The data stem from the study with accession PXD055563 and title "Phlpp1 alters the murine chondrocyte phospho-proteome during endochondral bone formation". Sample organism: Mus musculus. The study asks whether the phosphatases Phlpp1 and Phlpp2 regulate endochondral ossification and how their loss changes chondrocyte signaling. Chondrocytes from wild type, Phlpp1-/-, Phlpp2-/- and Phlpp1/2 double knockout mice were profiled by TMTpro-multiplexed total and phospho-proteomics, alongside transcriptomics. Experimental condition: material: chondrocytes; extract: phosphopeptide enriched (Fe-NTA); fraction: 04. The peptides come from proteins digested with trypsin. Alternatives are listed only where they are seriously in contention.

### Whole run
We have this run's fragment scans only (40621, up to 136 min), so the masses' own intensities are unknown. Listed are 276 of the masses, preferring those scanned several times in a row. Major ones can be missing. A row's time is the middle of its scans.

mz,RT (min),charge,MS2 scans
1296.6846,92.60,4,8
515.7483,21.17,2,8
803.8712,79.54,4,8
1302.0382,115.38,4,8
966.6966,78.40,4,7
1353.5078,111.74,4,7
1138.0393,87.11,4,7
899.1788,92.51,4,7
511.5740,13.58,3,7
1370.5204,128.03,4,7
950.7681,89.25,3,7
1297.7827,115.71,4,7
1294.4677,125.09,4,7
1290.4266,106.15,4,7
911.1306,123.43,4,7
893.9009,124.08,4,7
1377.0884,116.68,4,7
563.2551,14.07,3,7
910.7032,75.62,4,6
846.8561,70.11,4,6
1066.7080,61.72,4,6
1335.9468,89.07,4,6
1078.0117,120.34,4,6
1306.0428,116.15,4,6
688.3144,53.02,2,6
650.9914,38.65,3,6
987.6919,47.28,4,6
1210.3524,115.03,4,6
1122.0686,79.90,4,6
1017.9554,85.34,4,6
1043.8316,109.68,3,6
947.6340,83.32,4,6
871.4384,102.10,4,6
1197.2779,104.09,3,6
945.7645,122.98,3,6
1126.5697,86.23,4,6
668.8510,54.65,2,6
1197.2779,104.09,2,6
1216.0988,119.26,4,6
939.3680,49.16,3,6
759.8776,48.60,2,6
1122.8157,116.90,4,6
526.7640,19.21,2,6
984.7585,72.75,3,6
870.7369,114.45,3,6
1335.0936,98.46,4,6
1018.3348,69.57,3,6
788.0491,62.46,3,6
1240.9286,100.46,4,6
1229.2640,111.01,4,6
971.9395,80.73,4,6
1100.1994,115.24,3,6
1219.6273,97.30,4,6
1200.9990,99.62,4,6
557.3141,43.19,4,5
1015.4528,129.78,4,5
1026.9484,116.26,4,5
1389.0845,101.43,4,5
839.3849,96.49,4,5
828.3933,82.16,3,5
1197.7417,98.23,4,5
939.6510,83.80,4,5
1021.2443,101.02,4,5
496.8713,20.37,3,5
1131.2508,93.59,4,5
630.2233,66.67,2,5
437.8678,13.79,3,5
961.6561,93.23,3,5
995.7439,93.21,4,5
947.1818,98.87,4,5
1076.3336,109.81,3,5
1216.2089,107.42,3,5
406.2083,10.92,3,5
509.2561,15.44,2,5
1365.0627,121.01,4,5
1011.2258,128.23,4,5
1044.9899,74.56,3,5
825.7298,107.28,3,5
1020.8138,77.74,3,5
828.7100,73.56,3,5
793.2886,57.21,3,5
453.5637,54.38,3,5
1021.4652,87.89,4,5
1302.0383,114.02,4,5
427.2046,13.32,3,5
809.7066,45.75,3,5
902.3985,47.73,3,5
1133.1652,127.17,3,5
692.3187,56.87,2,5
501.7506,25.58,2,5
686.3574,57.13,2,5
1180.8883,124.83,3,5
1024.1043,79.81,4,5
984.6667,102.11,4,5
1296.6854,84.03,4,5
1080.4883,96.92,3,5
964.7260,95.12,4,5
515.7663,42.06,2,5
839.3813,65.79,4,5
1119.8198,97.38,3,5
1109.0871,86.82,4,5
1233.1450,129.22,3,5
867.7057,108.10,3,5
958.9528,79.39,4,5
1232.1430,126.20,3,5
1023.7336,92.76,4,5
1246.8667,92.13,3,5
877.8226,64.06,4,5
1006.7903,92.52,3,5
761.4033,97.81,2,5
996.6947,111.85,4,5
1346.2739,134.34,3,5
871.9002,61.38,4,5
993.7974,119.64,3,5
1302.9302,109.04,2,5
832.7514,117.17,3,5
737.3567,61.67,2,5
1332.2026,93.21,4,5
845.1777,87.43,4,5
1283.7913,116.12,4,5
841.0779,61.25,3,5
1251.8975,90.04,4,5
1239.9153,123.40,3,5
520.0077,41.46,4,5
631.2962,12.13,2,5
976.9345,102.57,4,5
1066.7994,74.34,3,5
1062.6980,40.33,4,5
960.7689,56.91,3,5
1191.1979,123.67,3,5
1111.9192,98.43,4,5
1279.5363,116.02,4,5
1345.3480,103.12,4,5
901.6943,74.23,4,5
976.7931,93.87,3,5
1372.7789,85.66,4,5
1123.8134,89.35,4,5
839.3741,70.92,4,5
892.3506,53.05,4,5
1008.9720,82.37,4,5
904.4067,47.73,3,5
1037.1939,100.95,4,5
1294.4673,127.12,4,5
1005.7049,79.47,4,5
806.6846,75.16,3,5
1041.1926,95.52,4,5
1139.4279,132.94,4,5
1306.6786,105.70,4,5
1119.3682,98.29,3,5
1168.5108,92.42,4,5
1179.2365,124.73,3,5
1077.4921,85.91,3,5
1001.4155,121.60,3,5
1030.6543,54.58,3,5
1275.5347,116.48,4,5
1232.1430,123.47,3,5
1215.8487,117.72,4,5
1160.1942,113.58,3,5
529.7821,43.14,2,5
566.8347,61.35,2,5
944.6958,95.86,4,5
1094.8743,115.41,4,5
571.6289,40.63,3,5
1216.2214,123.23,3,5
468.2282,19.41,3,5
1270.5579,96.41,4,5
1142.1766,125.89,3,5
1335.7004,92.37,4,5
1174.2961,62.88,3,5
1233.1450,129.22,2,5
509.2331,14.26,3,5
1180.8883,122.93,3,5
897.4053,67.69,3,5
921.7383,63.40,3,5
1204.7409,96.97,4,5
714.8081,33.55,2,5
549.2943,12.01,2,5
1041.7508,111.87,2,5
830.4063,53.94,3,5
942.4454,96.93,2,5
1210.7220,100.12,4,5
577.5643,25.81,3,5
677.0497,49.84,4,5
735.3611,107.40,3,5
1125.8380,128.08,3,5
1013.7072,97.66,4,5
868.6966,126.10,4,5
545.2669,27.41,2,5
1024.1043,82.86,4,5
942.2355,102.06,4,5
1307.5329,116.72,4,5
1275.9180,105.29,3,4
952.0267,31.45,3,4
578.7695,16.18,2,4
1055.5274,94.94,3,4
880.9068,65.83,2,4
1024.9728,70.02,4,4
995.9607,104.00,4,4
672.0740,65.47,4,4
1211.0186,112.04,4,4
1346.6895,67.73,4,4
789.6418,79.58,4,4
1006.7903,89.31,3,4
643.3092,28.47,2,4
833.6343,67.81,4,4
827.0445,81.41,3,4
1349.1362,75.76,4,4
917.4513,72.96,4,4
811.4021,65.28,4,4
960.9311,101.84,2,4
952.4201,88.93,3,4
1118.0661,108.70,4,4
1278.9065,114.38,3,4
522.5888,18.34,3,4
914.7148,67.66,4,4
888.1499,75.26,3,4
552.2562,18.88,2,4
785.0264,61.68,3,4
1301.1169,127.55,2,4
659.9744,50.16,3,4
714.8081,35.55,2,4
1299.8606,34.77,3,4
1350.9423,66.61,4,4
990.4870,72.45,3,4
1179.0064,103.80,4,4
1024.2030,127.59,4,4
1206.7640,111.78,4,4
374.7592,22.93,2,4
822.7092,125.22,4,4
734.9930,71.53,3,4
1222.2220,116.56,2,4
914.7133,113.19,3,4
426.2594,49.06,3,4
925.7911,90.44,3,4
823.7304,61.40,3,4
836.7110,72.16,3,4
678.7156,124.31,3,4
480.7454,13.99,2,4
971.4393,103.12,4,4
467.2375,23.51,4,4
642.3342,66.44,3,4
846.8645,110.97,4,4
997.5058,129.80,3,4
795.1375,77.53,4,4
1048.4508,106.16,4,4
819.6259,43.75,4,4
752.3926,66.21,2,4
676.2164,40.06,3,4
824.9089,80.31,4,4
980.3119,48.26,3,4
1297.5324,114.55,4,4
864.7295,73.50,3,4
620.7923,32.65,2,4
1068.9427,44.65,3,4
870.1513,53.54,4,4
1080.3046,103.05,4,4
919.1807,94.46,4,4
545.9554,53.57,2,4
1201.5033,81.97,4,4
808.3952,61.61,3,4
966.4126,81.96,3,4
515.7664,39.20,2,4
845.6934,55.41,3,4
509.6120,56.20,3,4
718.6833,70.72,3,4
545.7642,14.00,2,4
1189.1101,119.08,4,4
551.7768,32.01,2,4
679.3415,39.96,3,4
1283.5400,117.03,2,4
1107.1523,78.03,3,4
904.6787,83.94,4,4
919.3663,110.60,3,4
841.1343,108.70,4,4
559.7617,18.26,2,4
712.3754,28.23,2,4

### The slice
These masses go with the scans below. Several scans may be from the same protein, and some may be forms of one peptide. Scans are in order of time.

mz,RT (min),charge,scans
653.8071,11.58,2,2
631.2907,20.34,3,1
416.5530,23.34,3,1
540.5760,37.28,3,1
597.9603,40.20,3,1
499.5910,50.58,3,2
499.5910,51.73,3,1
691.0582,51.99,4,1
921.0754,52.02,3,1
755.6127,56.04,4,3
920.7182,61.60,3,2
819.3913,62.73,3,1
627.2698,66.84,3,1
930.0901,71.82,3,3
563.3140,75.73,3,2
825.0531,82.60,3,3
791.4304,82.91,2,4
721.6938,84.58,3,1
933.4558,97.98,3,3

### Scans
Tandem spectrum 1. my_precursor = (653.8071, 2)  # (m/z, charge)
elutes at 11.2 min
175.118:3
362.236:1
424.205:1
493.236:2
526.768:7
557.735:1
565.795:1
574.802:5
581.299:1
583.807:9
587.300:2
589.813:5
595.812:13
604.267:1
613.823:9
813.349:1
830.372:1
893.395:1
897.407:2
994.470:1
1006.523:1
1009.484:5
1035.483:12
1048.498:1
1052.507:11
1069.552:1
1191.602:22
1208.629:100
Proposed peptides:
  [TMTpro]-GS[Phospho]RESSGSR: fair
  [TMTpro]-GSRESS[Phospho]GSR: speculative
  [TMTpro]-GSRES[Phospho]SGSR: speculative
  [TMTpro]-GSRESSGS[Phospho]R: speculative
Source protein: Bcl-2-associated transcription factor 1 (Bclaf1, Q8K019)
Marked peaks under the best match:
y1 175.12
y5 493.24
b1 362.24
y8-H3PO4 2+ 424.21
y6-H2O 604.27

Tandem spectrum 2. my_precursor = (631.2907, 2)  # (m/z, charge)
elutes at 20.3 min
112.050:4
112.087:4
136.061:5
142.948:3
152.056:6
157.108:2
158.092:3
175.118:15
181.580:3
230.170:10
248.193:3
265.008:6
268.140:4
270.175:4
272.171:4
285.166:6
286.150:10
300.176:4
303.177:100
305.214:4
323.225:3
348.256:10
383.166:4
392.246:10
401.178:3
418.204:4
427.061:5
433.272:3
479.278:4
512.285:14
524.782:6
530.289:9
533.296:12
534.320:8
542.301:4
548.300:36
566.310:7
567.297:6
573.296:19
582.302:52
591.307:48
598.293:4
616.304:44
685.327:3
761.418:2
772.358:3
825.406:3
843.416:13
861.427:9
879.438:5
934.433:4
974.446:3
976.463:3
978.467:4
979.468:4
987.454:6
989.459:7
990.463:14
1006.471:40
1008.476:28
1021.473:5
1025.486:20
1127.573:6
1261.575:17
Proposed peptides:
  [TMTpro]-SSS[Phospho]TQPDR: speculative
  [TMTpro]-SSST[Phospho]QPDR: speculative
Source protein: Interleukin-1 receptor-associated kinase 1 (Irak1, B1AUV9), if the peptide is right
Marked peaks under the best match:
p-H3PO4 2+ 582.30
y5 616.30
b3-H3PO4 548.30
p 1261.58
y1 175.12
b1 392.25
y5-H2O 598.29
intact tag 305.21
b2 479.28
immonium R-NH3 112.09
y1-NH3 158.09
y6-H3PO4 685.33
y7-H3PO4 772.36
y1-H2O 157.11

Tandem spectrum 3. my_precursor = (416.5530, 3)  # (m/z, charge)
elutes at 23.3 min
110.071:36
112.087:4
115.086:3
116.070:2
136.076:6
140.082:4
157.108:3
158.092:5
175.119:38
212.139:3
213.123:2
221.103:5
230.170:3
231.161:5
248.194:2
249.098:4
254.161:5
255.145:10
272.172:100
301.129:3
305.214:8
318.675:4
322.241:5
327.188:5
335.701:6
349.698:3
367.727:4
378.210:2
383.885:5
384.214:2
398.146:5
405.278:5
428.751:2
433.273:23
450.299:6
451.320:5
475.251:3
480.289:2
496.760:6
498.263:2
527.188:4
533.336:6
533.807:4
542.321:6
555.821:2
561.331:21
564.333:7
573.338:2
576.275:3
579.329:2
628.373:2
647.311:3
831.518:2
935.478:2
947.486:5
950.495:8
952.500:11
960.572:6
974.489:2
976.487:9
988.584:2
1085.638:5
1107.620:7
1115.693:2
Proposed peptides:
  [TMTpro]-QQHYDPR: tentative
  [TMTpro]-QQWNDPR: speculative
Source protein: Collagen alpha-1(X) chain (Col10a1, Q05306), if the peptide is right
Marked peaks under the best match:
y2 272.17
y1 175.12
immonium H 110.07
b1 433.27
b2 561.33
y2-NH3 255.15
b5 976.49
intact tag 305.21
a2 533.34
immonium Y 136.08
y1-NH3 158.09
y2-H2O 254.16
a1 405.28
immonium R-NH3 112.09
y1-H2O 157.11
b3 2+ 349.70
HY internal 301.13

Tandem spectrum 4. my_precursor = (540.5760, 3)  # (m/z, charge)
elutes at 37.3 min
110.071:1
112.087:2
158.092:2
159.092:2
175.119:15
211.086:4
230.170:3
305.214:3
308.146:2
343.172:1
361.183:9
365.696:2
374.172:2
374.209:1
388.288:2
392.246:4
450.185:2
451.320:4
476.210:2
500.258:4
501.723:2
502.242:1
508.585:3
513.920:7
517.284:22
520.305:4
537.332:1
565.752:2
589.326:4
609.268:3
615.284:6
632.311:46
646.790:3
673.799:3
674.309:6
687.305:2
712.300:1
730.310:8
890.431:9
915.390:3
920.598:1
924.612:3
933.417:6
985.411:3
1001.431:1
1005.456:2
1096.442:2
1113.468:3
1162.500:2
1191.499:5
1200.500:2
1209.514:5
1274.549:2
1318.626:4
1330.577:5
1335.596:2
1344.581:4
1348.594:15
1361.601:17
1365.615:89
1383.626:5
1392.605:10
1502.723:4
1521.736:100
Proposed peptides:
  [TMTpro]-SQS[Phospho]WDDRGER: firm
Source protein: GRB10-interacting GYF protein 1 (Gigyf1, Q99MR1)
Marked peaks:
y5 632.31
y4 517.28
y1 175.12
b5-H3PO4 890.43
y3 361.18
y6-NH3 730.31
y7 933.42
b9-H3PO4 2+ 674.31
y5-NH3 615.28
b2 520.31
b1 392.25
y4-NH3 500.26
b3-H3PO4 589.33
intact tag 305.21
y9-H3PO4 2+ 565.75
b3 687.31
b6-H3PO4 1005.46
y8-H3PO4 2+ 501.72
y6 2+ 374.17
y5-NH3 2+ 308.15
immonium W 159.09
y1-NH3 158.09
immonium R-NH3 112.09
y3-H2O 343.17

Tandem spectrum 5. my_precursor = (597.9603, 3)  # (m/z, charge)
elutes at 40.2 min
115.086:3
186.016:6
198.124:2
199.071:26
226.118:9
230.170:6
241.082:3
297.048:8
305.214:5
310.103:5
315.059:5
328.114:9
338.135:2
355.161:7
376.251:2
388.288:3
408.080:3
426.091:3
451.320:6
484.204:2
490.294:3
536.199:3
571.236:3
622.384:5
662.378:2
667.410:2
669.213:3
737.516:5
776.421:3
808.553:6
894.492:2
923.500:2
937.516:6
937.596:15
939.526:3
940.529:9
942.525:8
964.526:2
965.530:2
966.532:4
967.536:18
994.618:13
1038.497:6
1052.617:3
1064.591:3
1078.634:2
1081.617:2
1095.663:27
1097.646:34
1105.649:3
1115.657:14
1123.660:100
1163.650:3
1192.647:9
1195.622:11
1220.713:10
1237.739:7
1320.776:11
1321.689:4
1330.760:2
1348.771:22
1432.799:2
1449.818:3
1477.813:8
Proposed peptides:
  [TMTpro]-K[TMTpro]AEGEPQEES[Phospho]: firm
Source protein: Bcl-2-associated transcription factor 1 (Bclaf1, Q8K019)
Marked peaks:
b5 1123.66
a5 1095.66
b7 1348.77
b3 937.60
b4 994.62
a7 1320.78
b6 1220.71
PQ internal 226.12
b8 1477.81
y2-H2O 297.05
EPQ internal 355.16
y1 186.02
b2 808.55
y2 315.06
b1 737.52
intact tag 305.21
b5-H2O 1105.65
y5 669.21
a8 1449.82
y5-H3PO4 571.24
y3-H2O 426.09
b7-H2O 1330.76
EPQE internal 484.20
PQ-CO internal 198.12

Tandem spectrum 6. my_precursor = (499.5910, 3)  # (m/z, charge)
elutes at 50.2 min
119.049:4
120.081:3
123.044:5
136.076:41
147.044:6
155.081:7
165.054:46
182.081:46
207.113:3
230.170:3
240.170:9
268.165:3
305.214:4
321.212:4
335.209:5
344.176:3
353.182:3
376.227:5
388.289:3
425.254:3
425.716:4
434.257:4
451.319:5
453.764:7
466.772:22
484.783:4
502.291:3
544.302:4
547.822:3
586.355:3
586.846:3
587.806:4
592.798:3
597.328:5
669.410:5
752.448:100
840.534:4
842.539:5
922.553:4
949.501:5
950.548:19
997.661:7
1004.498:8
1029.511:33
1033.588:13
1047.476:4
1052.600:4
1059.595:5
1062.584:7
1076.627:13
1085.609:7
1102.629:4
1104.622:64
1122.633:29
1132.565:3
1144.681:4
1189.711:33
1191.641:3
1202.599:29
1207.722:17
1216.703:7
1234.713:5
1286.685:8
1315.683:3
Proposed peptides:
  [TMTpro]-RAHT[Phospho]PTPGIY: good
Source protein: Transformer-2 protein homolog alpha (Tra2a, Q6PFR5)
Marked peaks:
b4-H3PO4 752.45
b8-H3PO4 1104.62
y1 182.08
immonium Y 136.08
b8 1202.60
b6-H3PO4 950.55
PG internal 155.08
b3 669.41
b3 2+ 335.21
intact tag 305.21
b4 2+ 425.72
PTPG internal 353.18
b8-H2O 2+ 592.80
b5-H3PO4 2+ 425.25
PGI internal 268.17
b9 1315.68

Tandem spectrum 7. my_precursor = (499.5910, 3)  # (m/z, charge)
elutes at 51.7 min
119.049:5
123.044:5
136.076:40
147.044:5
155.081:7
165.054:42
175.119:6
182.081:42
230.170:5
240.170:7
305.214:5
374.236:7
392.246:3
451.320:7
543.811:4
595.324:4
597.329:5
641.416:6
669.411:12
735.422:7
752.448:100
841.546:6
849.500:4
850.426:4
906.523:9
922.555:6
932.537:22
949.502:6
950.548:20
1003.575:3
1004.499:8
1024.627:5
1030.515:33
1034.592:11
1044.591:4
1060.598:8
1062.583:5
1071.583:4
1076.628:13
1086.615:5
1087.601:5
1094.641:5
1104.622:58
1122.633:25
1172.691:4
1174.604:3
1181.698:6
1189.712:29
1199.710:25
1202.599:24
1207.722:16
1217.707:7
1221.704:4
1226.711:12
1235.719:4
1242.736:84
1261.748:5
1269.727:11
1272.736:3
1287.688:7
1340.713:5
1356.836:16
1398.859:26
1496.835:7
The same precursor as scan 6, but 2 min later. The peaks in common include scan 6's b3, b8 and y1.
Proposed peptides:
  [TMTpro]-RAHT[Phospho]PTPGIY: firm
Source protein: Transformer-2 protein homolog alpha (Tra2a, Q6PFR5)
Marked peaks:
b4-H3PO4 752.45
b8-H3PO4 1104.62
y1 182.08
immonium Y 136.08
b6-H2O 1030.52
b8 1202.60
b6-H3PO4 950.55
b3 669.41
b9-H3PO4 1217.71
a3 641.42
intact tag 305.21
b4 850.43
b5-H3PO4 849.50
a8 1174.60

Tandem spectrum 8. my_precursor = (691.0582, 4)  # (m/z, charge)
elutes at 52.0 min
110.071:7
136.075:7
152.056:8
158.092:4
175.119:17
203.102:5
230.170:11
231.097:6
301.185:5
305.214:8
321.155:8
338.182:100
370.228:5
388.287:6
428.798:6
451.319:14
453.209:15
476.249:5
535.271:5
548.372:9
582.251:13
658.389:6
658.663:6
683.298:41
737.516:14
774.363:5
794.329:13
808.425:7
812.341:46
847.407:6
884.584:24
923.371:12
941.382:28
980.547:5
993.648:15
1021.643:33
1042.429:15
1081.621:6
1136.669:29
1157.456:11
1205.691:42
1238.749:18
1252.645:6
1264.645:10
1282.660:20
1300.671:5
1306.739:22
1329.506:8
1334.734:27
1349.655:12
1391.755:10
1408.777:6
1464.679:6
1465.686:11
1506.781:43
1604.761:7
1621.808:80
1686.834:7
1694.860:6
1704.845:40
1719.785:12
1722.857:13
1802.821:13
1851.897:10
Proposed peptides:
  [TMTpro]-K[TMTpro]FHDS[Phospho]EGDDTEETEDYR: firm
Source protein: Bcl-2-associated transcription factor 1 (Bclaf1, Q8K019)
Marked peaks:
y2 338.18
b9-H3PO4 1621.81
y6 812.34
b8-H3PO4 1506.78
b5-H3PO4 1205.69
y5 683.30
b3 1021.64
b4 1136.67
y7 941.38
b6-H3PO4 1334.73
b2 884.58
y1 175.12
y3 453.21
y8 1042.43
a3 993.65
b1 737.52
y6-H2O 794.33
b10-H3PO4 1722.86
b10-H2O 1802.82
y4 582.25
y7-H2O 923.37
b9 1719.79
y9 1157.46
b11-H3PO4 1851.90
b7-H3PO4 1391.76
y11 1329.51
y2-NH3 321.16
intact tag 305.21
b8 1604.76
immonium H 110.07
immonium Y 136.08
TE internal 231.10
TE-CO internal 203.10
y1-NH3 158.09

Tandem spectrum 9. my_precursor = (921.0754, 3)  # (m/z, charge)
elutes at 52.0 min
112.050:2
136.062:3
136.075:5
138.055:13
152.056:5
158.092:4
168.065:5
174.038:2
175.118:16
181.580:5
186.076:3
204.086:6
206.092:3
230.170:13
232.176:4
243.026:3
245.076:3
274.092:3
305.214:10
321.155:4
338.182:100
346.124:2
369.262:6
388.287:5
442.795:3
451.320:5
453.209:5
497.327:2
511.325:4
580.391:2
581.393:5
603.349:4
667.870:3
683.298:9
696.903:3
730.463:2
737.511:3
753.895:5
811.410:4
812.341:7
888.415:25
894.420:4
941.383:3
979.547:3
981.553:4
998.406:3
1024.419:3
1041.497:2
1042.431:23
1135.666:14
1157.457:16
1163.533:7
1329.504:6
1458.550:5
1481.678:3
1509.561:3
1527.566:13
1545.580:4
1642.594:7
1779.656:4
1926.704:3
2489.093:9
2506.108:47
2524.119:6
Same neutral mass as scan 8, at another charge and at about the same time. Shared peaks include scan 8's y2, y3, y5, y6, y7, y8, y9 and y11.
Proposed peptides:
  [TMTpro]-K[TMTpro]FHDS[Phospho]EGDDTEETEDYR: firm
Source protein: Bcl-2-associated transcription factor 1 (Bclaf1, Q8K019)
Marked peaks:
y2 338.18
p-H3PO4 3+ 888.42
y8 1042.43
y1 175.12
y9 1157.46
y13-H3PO4 1527.57
intact tag 305.21
y5 683.30
y14-H3PO4 1642.59
y6 812.34
b15-H3PO4 2+ 1163.53
b1 2+ 369.26
y11 1329.50
immonium Y 136.08
y12 1458.55
y3 453.21
b8-H3PO4 2+ 753.90
b3 2+ 511.33
b9-H3PO4 2+ 811.41
y15-H3PO4 1779.66
y1-NH3 158.09
b5-H3PO4 2+ 603.35
y2-NH3 321.16
ED internal 245.08
y7 941.38
b6-H3PO4 2+ 667.87
y8-H2O 1024.42
b2 2+ 442.80
b1 737.51
b13-H3PO4 2+ 1041.50
DTE internal 346.12

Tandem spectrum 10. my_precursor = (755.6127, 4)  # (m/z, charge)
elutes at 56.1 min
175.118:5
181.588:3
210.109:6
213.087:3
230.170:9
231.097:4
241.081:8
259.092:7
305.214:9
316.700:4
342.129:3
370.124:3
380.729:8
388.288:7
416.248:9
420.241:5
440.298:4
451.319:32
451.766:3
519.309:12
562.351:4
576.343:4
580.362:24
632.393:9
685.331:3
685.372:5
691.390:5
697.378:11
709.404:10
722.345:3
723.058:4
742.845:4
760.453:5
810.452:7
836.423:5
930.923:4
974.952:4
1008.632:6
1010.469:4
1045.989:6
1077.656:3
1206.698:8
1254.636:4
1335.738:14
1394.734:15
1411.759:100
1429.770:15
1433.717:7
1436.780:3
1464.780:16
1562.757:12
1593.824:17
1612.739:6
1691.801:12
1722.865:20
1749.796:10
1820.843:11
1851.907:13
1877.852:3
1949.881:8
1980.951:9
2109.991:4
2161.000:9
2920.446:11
Proposed peptides:
  [TMTpro]-DVLQAAAAQHQDQNQEANGEVRS[Phospho]R: good
Source protein: Golgin subfamily A member 3 (Golga3, P55937)
Marked peaks:
b2 519.31
y15-H3PO4 1749.80
b3 632.39
intact tag 305.21
y14-H3PO4 1612.74
y19-H3PO4 2+ 1045.99
b1 420.24
y1 175.12
y6-H3PO4 685.37
b4 760.45
y18-H3PO4 2+ 1010.47
y17-H3PO4 2+ 974.95
y13-H3PO4 2+ 742.85
y12-H3PO4 2+ 685.33
y16-H3PO4 1877.85

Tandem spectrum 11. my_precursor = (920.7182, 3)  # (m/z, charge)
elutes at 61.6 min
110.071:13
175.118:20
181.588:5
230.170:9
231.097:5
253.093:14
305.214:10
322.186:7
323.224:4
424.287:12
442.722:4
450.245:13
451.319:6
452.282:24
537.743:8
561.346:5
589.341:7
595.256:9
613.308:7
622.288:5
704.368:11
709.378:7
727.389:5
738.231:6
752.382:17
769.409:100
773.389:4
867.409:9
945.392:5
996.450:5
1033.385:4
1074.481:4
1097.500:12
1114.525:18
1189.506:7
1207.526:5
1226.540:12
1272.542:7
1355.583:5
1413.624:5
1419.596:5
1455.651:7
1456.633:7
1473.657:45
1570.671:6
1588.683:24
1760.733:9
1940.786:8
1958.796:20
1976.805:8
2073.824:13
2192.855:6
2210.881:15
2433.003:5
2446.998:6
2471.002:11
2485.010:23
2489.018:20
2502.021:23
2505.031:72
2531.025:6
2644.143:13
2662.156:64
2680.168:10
Proposed peptides:
  [TMTpro]-FHDS[Phospho]EGDDTEETEDYRQFR: firm
Source protein: Bcl-2-associated transcription factor 1 (Bclaf1, Q8K019)
Marked peaks:
y5 769.41
y11 1473.66
y12 1588.68
b1 452.28
y16-H3PO4 1958.80
y1 175.12
y8 1114.53
y5-NH3 752.38
y18-H3PO4 2210.88
HD internal 253.09
y3 450.25
y17-H3PO4 2073.82
immonium H 110.07
a1 424.29
y9-NH3 1226.54
y8-NH3 1097.50
b3 704.37
intact tag 305.21
b8-H3PO4 2+ 595.26
y14 1760.73
y6-NH3 867.41
b7-H3PO4 2+ 537.74
y2 322.19
y11-H2O 1455.65
b2 589.34
b8-H3PO4 1189.51
y11-NH3 1456.63
y12-H2O 1570.67
y9 2+ 622.29
y10-NH3 1355.58
y15 2+ 945.39
a2 561.35
y7-NH3 996.45
TE internal 231.10
b10-H3PO4 1419.60
b7-H3PO4 1074.48
y6 2+ 442.72
b4-H3PO4 773.39

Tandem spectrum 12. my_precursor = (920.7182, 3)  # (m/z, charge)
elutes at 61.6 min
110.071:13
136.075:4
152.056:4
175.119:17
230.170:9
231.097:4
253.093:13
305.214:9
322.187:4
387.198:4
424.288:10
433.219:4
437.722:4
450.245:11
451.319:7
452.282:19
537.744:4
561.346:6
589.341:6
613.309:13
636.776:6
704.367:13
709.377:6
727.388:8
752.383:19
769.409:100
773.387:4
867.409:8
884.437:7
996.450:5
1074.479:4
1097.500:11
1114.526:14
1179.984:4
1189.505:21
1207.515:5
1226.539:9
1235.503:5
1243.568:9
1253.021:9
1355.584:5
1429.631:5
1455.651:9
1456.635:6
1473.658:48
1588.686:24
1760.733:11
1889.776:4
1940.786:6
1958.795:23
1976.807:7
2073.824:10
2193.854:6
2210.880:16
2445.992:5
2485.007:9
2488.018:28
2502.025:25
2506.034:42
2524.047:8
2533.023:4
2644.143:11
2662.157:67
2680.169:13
The same precursor as scan 11 and at about the same time. The peaks in common include scan 11's y1, y2, y3, y5, y8, y11, y12 and y14.
Proposed peptides:
  [TMTpro]-FHDS[Phospho]EGDDTEETEDYRQFR: firm
Source protein: Bcl-2-associated transcription factor 1 (Bclaf1, Q8K019)
Marked peaks:
y5 769.41
y11 1473.66
y12 1588.69
y16-H3PO4 1958.80
b8-H3PO4 1189.51
y5-NH3 752.38
b1 452.28
y1 175.12
y18-H3PO4 2210.88
y8 1114.53
HD internal 253.09
b3 704.37
immonium H 110.07
y8-NH3 1097.50
y14 1760.73
y3 450.25
y17-H3PO4 2073.82
a1 424.29
intact tag 305.21
y11-H2O 1455.65
y9-NH3 1226.54
y9 1243.57
y6-NH3 867.41
y6 884.44
a2 561.35
b2 589.34
y11-NH3 1456.64
y10-NH3 1355.58
y7-NH3 996.45
b7-H3PO4 1074.48
immonium Y 136.08
y3-NH3 433.22
y2 322.19
y15 1889.78
b7-H3PO4 2+ 537.74
b4-H3PO4 773.39
b4-H3PO4 2+ 387.20
TE internal 231.10

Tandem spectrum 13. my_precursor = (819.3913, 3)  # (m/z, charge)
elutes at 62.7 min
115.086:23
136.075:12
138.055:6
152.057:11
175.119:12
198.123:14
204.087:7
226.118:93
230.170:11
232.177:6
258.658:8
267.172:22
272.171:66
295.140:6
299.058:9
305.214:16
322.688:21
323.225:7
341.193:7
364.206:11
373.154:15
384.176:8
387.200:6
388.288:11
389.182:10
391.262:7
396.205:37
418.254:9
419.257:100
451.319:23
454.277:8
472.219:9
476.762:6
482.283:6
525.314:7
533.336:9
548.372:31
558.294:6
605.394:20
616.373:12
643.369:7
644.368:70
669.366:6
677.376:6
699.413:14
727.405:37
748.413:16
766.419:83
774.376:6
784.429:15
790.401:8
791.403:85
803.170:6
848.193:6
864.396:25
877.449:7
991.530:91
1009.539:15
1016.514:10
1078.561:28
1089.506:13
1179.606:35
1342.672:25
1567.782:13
Proposed peptides:
  [TMTpro]-NPQM[Oxidation]PQYTSPQPGSALS[Phospho]PR: firm
Source protein: AT-rich interactive domain-containing protein 1A (Arid1a, A2BH40)
Marked peaks:
b1 419.26
PQ internal 226.12
y10-H3PO4 991.53
b4 791.40
y8-H3PO4 766.42
b3 644.37
y2 272.17
b4-CH4SO 727.41
y12-H3PO4 1179.61
y11-H3PO4 1078.56
y8 864.40
y13-H3PO4 1342.67
intact tag 305.21
PQM[Oxidation] internal 373.15
PQ-CO internal 198.12
y10 1089.51
y15-H3PO4 1567.78
y1 175.12
immonium Y 136.08
a3 616.37
b6 1016.51
PQY internal 389.18
y7 2+ 384.18
y4-H3PO4 454.28
a1 391.26
y5-H3PO4 525.31
y3-H3PO4 341.19
b4-NH3 774.38
y7-H3PO4 669.37

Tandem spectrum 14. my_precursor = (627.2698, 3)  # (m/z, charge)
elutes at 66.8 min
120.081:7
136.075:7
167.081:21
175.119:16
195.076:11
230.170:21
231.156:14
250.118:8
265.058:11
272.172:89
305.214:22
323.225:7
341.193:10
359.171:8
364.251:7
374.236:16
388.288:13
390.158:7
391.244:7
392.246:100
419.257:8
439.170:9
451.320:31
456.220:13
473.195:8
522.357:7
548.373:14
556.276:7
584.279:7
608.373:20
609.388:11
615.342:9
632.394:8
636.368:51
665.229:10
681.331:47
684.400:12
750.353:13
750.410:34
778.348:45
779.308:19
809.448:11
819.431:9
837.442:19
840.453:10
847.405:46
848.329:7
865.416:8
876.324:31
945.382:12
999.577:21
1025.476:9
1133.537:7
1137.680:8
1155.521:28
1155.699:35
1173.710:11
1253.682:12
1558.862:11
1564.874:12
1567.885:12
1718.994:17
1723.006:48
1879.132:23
Proposed peptides:
  [TMTpro]-SPFNSPS[Phospho]PQDS[Phospho]PR: firm
Source protein: Nuclear factor 1 C-type (Nfic, P70255)
Marked peaks:
b1 392.25
y2 272.17
b3 636.37
y6-H3PO4 681.33
b4 750.41
intact tag 305.21
a3 608.37
y6 779.31
b5 837.44
y1 175.12
y4-H3PO4 456.22
y8-H3PO4 945.38
a5 809.45
PS[Phospho] internal 265.06
y3-H3PO4 341.19
y5-NH3 665.23
b5-H2O 819.43
y3 439.17
PFN internal 359.17
y8-H3PO4 2+ 473.20
y6 2+ 390.16
y5-H3PO4 584.28
y7-H3PO4 848.33
immonium F 120.08
a1 364.25

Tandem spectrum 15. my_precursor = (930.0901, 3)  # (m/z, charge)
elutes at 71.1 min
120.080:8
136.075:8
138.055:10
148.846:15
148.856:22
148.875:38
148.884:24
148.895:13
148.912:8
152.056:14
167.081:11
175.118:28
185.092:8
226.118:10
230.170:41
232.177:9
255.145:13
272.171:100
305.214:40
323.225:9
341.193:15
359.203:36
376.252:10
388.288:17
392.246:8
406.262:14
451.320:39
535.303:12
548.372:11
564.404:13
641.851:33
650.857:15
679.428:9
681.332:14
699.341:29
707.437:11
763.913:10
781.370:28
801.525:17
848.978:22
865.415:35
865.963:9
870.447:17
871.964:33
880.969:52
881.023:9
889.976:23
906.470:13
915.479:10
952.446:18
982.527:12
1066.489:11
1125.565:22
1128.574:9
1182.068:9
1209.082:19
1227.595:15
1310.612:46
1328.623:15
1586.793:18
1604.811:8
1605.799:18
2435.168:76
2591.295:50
Proposed peptides:
  [TMTpro]-TEMDK[TMTpro]S[Phospho]PFNSPS[Phospho]PQDSPR: good
Source protein: Nuclear factor 1 C-type (Nfic, P70255)
Marked peaks:
y2 272.17
y12-H3PO4 1310.61
intact tag 305.21
y3 359.20
y8-H3PO4 865.42
b6-H3PO4 2+ 641.85
y6 699.34
b4 781.37
y1 175.12
y9-H3PO4 952.45
y3-H2O 341.19
y6-H2O 681.33
b1 406.26
y2-NH3 255.15
b2 535.30
y10-H3PO4 1066.49
b8-H3PO4 2+ 763.91
immonium F 120.08

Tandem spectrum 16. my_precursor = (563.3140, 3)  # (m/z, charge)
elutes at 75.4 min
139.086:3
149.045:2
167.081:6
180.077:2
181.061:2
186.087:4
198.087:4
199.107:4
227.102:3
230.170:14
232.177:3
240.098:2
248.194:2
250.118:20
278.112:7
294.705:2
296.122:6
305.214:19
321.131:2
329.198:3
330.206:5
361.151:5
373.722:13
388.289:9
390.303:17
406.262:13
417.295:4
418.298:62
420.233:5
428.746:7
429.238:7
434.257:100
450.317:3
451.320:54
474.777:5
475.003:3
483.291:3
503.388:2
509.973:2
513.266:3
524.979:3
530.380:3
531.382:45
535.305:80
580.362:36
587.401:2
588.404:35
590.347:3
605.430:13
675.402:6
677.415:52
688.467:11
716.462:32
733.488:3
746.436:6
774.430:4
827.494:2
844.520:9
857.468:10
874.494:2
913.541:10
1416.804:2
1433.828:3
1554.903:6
Proposed peptides:
  [TMTpro]-ILGQQS[Phospho]PEK[TMTpro]: firm
Source protein: AT-rich interactive domain-containing protein 4A (Arid4a, F8VPQ2)
Marked peaks:
b1 418.30
y1 451.32
y3 677.42
b2 531.38
y2 580.36
b3 588.40
b4 716.46
intact tag 305.21
a1 390.30
y4-H3PO4 2+ 373.72
a4 688.47
b6-H3PO4 913.54
b5 844.52
y4-H3PO4 746.44
y3-H2O 2+ 330.21
GQ internal 186.09
PE-CO internal 199.11
PE internal 227.10
a2 503.39
y5-H3PO4 874.49
b5-NH3 827.49

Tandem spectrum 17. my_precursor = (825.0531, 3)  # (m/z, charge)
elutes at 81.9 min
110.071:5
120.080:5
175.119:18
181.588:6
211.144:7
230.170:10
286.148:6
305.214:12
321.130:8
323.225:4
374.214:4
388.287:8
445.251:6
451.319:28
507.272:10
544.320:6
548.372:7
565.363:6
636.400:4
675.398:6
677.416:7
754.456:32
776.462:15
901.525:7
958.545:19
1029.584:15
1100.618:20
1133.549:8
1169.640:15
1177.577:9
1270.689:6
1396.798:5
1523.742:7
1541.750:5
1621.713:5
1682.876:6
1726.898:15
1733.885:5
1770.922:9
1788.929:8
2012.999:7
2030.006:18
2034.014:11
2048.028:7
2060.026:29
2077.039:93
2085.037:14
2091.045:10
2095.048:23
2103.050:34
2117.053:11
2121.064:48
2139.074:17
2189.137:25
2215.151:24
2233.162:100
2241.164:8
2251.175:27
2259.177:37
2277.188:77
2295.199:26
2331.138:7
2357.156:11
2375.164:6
Proposed peptides:
  [TMTpro]-SDS[Phospho]STSRTS[Phospho]AAGFPLVAAQR: tentative
  [TMTpro]-SDSS[Phospho]TSRTS[Phospho]AAGFPLVAAQR: speculative
  [TMTpro]-SDSSTS[Phospho]RTS[Phospho]AAGFPLVAAQR: speculative
  [TMTpro]-SDSST[Phospho]SRTS[Phospho]AAGFPLVAAQR: speculative
Source protein: Zinc finger CCCH-type antiviral protein 1 (Zc3hav1, Q3UPF5), if the peptide is right
Marked peaks under the best match:
y7 754.46
y11 1100.62
y9 958.55
y1 175.12
y12-H3PO4 1169.64
y10 1029.58
intact tag 305.21
b2 507.27
y8 901.53
y2-NH3 286.15
y4 445.25
y5 544.32
y13-H3PO4 1270.69
b13-H3PO4 1621.71
immonium F 120.08
y3 374.21

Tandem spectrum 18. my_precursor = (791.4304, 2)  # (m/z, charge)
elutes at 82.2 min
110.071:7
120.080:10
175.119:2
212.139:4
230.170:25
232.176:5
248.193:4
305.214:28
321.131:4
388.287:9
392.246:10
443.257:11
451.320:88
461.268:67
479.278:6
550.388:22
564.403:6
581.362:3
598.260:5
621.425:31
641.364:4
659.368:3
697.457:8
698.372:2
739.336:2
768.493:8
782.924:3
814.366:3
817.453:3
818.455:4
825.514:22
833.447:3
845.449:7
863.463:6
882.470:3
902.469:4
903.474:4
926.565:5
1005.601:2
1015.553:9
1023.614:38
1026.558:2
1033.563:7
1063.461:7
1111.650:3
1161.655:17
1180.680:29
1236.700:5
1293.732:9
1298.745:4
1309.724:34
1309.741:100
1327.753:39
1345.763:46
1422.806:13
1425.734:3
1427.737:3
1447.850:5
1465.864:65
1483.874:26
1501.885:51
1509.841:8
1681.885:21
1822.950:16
Proposed peptides:
  [TMTpro]-SS[Phospho]PTGFGIK[TMTpro]: firm
Source protein: Zinc finger CCCH-type antiviral protein 1 (Zc3hav1, Q3UPF5)
Marked peaks:
y1 451.32
b2-H3PO4 461.27
y7 1023.61
y3 621.43
intact tag 305.21
y5 825.51
immonium F 120.08
b1 392.25
y4 768.49
b8-H3PO4 1033.56
y2 564.40
b6-H3PO4 863.46
y6 926.57
b4-H3PO4 659.37
b5 814.37
b4-H2O 739.34
y7-H2O 1005.60

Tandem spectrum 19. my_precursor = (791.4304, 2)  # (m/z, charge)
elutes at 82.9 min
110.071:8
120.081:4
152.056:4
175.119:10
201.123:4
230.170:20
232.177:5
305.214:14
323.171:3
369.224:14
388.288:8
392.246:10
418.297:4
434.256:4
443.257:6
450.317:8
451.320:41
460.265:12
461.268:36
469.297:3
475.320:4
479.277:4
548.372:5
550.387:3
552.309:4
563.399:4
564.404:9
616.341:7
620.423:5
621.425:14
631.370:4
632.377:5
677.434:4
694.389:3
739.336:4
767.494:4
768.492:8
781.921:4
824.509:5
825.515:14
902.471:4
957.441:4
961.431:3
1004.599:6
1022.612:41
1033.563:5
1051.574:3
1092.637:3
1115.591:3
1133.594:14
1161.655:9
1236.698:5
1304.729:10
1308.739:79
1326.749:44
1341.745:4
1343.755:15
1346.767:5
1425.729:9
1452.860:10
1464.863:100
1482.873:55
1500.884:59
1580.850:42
Same precursor as scan 18. The peaks in common include that scan's b1, y1, y2, y3, y4 and y5.
Proposed peptides:
  [TMTpro]-SS[Phospho]PTGFGIK[TMTpro]: fair
  [TMTpro]-SSPT[Phospho]GFGIK[TMTpro]: speculative
Source protein: Zinc finger CCCH-type antiviral protein 1 (Zc3hav1, Q3UPF5)
Marked peaks under the best match:
y1 451.32
b2-H3PO4 461.27
intact tag 305.21
y3 621.43
y5 825.52
b1 392.25
y2 564.40
y4 768.49
b8-H3PO4 1033.56
immonium F 120.08
b4-H2O 739.34
y8-H3PO4 1092.64
b6 961.43

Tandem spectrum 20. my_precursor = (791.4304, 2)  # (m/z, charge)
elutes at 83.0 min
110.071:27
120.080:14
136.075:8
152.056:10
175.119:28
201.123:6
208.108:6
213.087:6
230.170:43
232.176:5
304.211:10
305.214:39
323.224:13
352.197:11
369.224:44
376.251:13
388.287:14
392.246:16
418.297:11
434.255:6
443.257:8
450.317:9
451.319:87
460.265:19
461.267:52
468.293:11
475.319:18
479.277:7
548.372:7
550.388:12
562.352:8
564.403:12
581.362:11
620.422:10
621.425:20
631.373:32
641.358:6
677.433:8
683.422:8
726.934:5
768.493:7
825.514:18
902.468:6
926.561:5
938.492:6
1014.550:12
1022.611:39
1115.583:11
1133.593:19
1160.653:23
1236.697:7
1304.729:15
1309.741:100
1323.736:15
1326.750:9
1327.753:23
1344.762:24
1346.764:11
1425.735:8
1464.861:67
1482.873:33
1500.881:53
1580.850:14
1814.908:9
The same precursor as scan 18. The peaks in common include scan 18's b1, y1, y2, y3, y4, y5 and y6.
Proposed peptides:
  [TMTpro]-SS[Phospho]PTGFGIK[TMTpro]: good
  [TMTpro]-SSPT[Phospho]GFGIK[TMTpro]: speculative
Source protein: Zinc finger CCCH-type antiviral protein 1 (Zc3hav1, Q3UPF5)
Marked peaks under the best match:
y1 451.32
b2-H3PO4 461.27
intact tag 305.21
y3 621.43
y5 825.51
b1 392.25
immonium F 120.08
y2 564.40
y4 768.49
y6 926.56

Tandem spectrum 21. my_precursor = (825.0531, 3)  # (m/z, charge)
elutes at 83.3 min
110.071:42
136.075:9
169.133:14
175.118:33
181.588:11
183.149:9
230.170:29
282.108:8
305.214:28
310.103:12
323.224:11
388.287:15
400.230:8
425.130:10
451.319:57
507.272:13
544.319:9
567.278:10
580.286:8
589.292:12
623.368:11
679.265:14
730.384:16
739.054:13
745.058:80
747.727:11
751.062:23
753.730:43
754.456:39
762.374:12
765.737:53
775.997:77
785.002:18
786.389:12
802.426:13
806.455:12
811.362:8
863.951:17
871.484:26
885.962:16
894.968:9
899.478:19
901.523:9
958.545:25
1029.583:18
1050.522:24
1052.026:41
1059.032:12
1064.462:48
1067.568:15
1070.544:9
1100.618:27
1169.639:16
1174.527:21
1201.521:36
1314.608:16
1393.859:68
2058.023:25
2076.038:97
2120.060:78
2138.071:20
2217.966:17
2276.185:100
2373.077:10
Proposed peptides:
  [TMTpro]-SDS[Phospho]STSRTS[Phospho]AAGFPLVAAQR: speculative
  [TMTpro]-SDSS[Phospho]TSRTS[Phospho]AAGFPLVAAQR: speculative
  [TMTpro]-SDS[Phospho]STS[Phospho]RTSAAGFPLVAAQR: speculative
  [TMTpro]-SDS[Phospho]S[Phospho]TSRTSAAGFPLVAAQR: speculative
Source protein: Zinc finger CCCH-type antiviral protein 1 (Zc3hav1, Q3UPF5), if the peptide is right
Marked peaks under the best match:
y7 754.46
y1 175.12
intact tag 305.21
y11 1100.62
y9 958.55
y10 1029.58
y12-H3PO4 1169.64
b2 507.27
y8 901.52
y5 544.32
b13-H3PO4 2+ 811.36

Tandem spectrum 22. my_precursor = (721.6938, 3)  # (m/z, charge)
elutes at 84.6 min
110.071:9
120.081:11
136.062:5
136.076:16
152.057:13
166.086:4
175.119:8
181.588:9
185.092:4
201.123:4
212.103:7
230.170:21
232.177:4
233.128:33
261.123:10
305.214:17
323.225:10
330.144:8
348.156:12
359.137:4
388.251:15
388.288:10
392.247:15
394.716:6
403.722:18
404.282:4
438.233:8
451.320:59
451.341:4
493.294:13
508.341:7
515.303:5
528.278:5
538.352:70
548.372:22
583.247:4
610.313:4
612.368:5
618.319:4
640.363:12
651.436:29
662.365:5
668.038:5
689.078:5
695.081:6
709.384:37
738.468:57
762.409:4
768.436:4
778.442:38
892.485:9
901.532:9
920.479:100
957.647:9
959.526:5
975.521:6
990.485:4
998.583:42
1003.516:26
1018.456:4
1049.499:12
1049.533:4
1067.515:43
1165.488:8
Proposed peptides:
  [TMTpro]-STFS[Phospho]PNM[Oxidation]PYSLSK[TMTpro]: firm
Source protein: AT-rich interactive domain-containing protein 4A (Arid4a, F8VPQ2)
Marked peaks:
b6-H3PO4 920.48
y2 538.35
y1 451.32
y4 738.47
b7-H3PO4 1067.52
y6 998.58
b4-H3PO4 709.38
PY-CO internal 233.13
y3 651.44
intact tag 305.21
immonium Y 136.08
b1 392.25
b2 493.29
PYS internal 348.16
b3 640.36
immonium F 120.08
PY internal 261.12
y5 901.53
b7 1165.49
PYS-H2O internal 330.14
PN internal 212.10
a3 612.37
b6 1018.46
SL internal 201.12
PNM[Oxidation] internal 359.14

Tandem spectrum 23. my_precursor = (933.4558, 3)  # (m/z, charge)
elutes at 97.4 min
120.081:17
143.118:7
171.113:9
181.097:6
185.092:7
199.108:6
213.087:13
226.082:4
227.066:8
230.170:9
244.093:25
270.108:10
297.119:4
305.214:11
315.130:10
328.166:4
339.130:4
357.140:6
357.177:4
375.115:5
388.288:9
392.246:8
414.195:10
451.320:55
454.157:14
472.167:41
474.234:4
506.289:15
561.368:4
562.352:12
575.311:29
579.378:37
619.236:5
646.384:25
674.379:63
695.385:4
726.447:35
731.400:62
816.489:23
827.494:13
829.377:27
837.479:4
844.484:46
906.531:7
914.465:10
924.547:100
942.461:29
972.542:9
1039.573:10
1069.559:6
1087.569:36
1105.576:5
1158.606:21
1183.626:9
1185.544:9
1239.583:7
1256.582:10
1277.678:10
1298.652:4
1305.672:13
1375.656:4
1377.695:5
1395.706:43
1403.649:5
Proposed peptides:
  [TMTpro]-SNS[Phospho]VGIQDAFPDGSDPTFQK[TMTpro]: firm
Source protein: AT-rich interactive domain-containing protein 1A (Arid1a, A2BH40)
Marked peaks:
y5 924.55
b4-H3PO4 674.38
b5-H3PO4 731.40
y1 451.32
b6-H3PO4 844.48
y10 1395.71
PDGSD internal 472.17
y2 579.38
b8-H3PO4 1087.57
y3 726.45
b6 942.46
b3-H3PO4 575.31
b5 829.38
QD internal 244.09
b9-H3PO4 1158.61
immonium F 120.08
b2 506.29
PD internal 213.09
b10-H3PO4 1305.67
y4 827.49
y2-NH3 562.35
intact tag 305.21
a6 914.47
PDG internal 270.11
GIQD internal 414.20
QDA internal 315.13
b9 1256.58
y6 1039.57
GI internal 171.11
y8 1183.63
b7-H3PO4 972.54
b8 1185.54
b1 392.25
GI-CO internal 143.12
PD-CO internal 185.09
y5-H2O 906.53
PT internal 199.11
PDGS internal 357.14
PT-H2O internal 181.10
b10 1403.65
y10-H2O 1377.70
DGSD internal 375.12
IQD internal 357.18
PTFQ internal 474.23
y9 1298.65
a10 1375.66
y2-H2O 561.37

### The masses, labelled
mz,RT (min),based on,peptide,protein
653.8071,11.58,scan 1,[TMTpro]-GS[Phospho]RESSGSR (site uncertain),Bclaf1
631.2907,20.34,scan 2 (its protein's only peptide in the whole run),[TMTpro]-SSS[Phospho]TQPDR (only a guess),"Irak1, if the peptide is right (rests on one peptide)"
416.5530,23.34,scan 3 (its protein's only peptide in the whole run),[TMTpro]-QQHYDPR (uncertain),"Col10a1, if the peptide is right (rests on one peptide)"
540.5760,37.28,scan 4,[TMTpro]-SQS[Phospho]WDDRGER,Gigyf1
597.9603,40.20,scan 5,[TMTpro]-K[TMTpro]AEGEPQEES[Phospho],Bclaf1
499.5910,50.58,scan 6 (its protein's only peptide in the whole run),[TMTpro]-RAHT[Phospho]PTPGIY,Tra2a (rests on one peptide)
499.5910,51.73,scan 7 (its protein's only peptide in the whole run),[TMTpro]-RAHT[Phospho]PTPGIY,Tra2a (rests on one peptide)
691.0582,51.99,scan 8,[TMTpro]-K[TMTpro]FHDS[Phospho]EGDDTEETEDYR,Bclaf1
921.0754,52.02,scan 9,[TMTpro]-K[TMTpro]FHDS[Phospho]EGDDTEETEDYR,Bclaf1
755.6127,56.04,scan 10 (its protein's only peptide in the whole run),[TMTpro]-DVLQAAAAQHQDQNQEANGEVRS[Phospho]R,Golga3 (rests on one peptide)
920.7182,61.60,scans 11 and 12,[TMTpro]-FHDS[Phospho]EGDDTEETEDYRQFR,Bclaf1
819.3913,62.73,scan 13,[TMTpro]-NPQM[Oxidation]PQYTSPQPGSALS[Phospho]PR,Arid1a
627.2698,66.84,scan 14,[TMTpro]-SPFNSPS[Phospho]PQDS[Phospho]PR,Nfic
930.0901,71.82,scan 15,[TMTpro]-TEMDK[TMTpro]S[Phospho]PFNSPS[Phospho]PQDSPR,Nfic
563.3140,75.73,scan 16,[TMTpro]-ILGQQS[Phospho]PEK[TMTpro],Arid4a
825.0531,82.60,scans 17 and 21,[TMTpro]-SDS[Phospho]STSRTS[Phospho]AAGFPLVAAQR (only a guess),"Zc3hav1, if the peptide is right"
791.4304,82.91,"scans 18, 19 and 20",[TMTpro]-SS[Phospho]PTGFGIK[TMTpro],Zc3hav1
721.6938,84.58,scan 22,[TMTpro]-STFS[Phospho]PNM[Oxidation]PYSLSK[TMTpro],Arid4a
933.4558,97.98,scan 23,[TMTpro]-SNS[Phospho]VGIQDAFPDGSDPTFQK[TMTpro],Arid1a

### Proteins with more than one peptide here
- Scans 1, 5, 8, 9, 11 and 12: 4 peptides of Bcl-2-associated transcription factor 1 (Bclaf1, Q8K019). These scans cover residues 168-177, 391-410 and 711-719 of its 919 residues.
- Scans 13 and 23: 2 peptides of AT-rich interactive domain-containing protein 1A (Arid1a, A2BH40). These scans cover residues 757-775 and 1183-1202 of its 2283 residues.
- Scans 14 and 15: 2 peptides of Nuclear factor 1 C-type (Nfic, P70255). These scans cover residues 328-345 of its 439 residues.
- Scans 16 and 22: 2 peptides of AT-rich interactive domain-containing protein 4A (Arid4a, F8VPQ2). These scans cover residues 676-688 and 862-870 of its 1261 residues.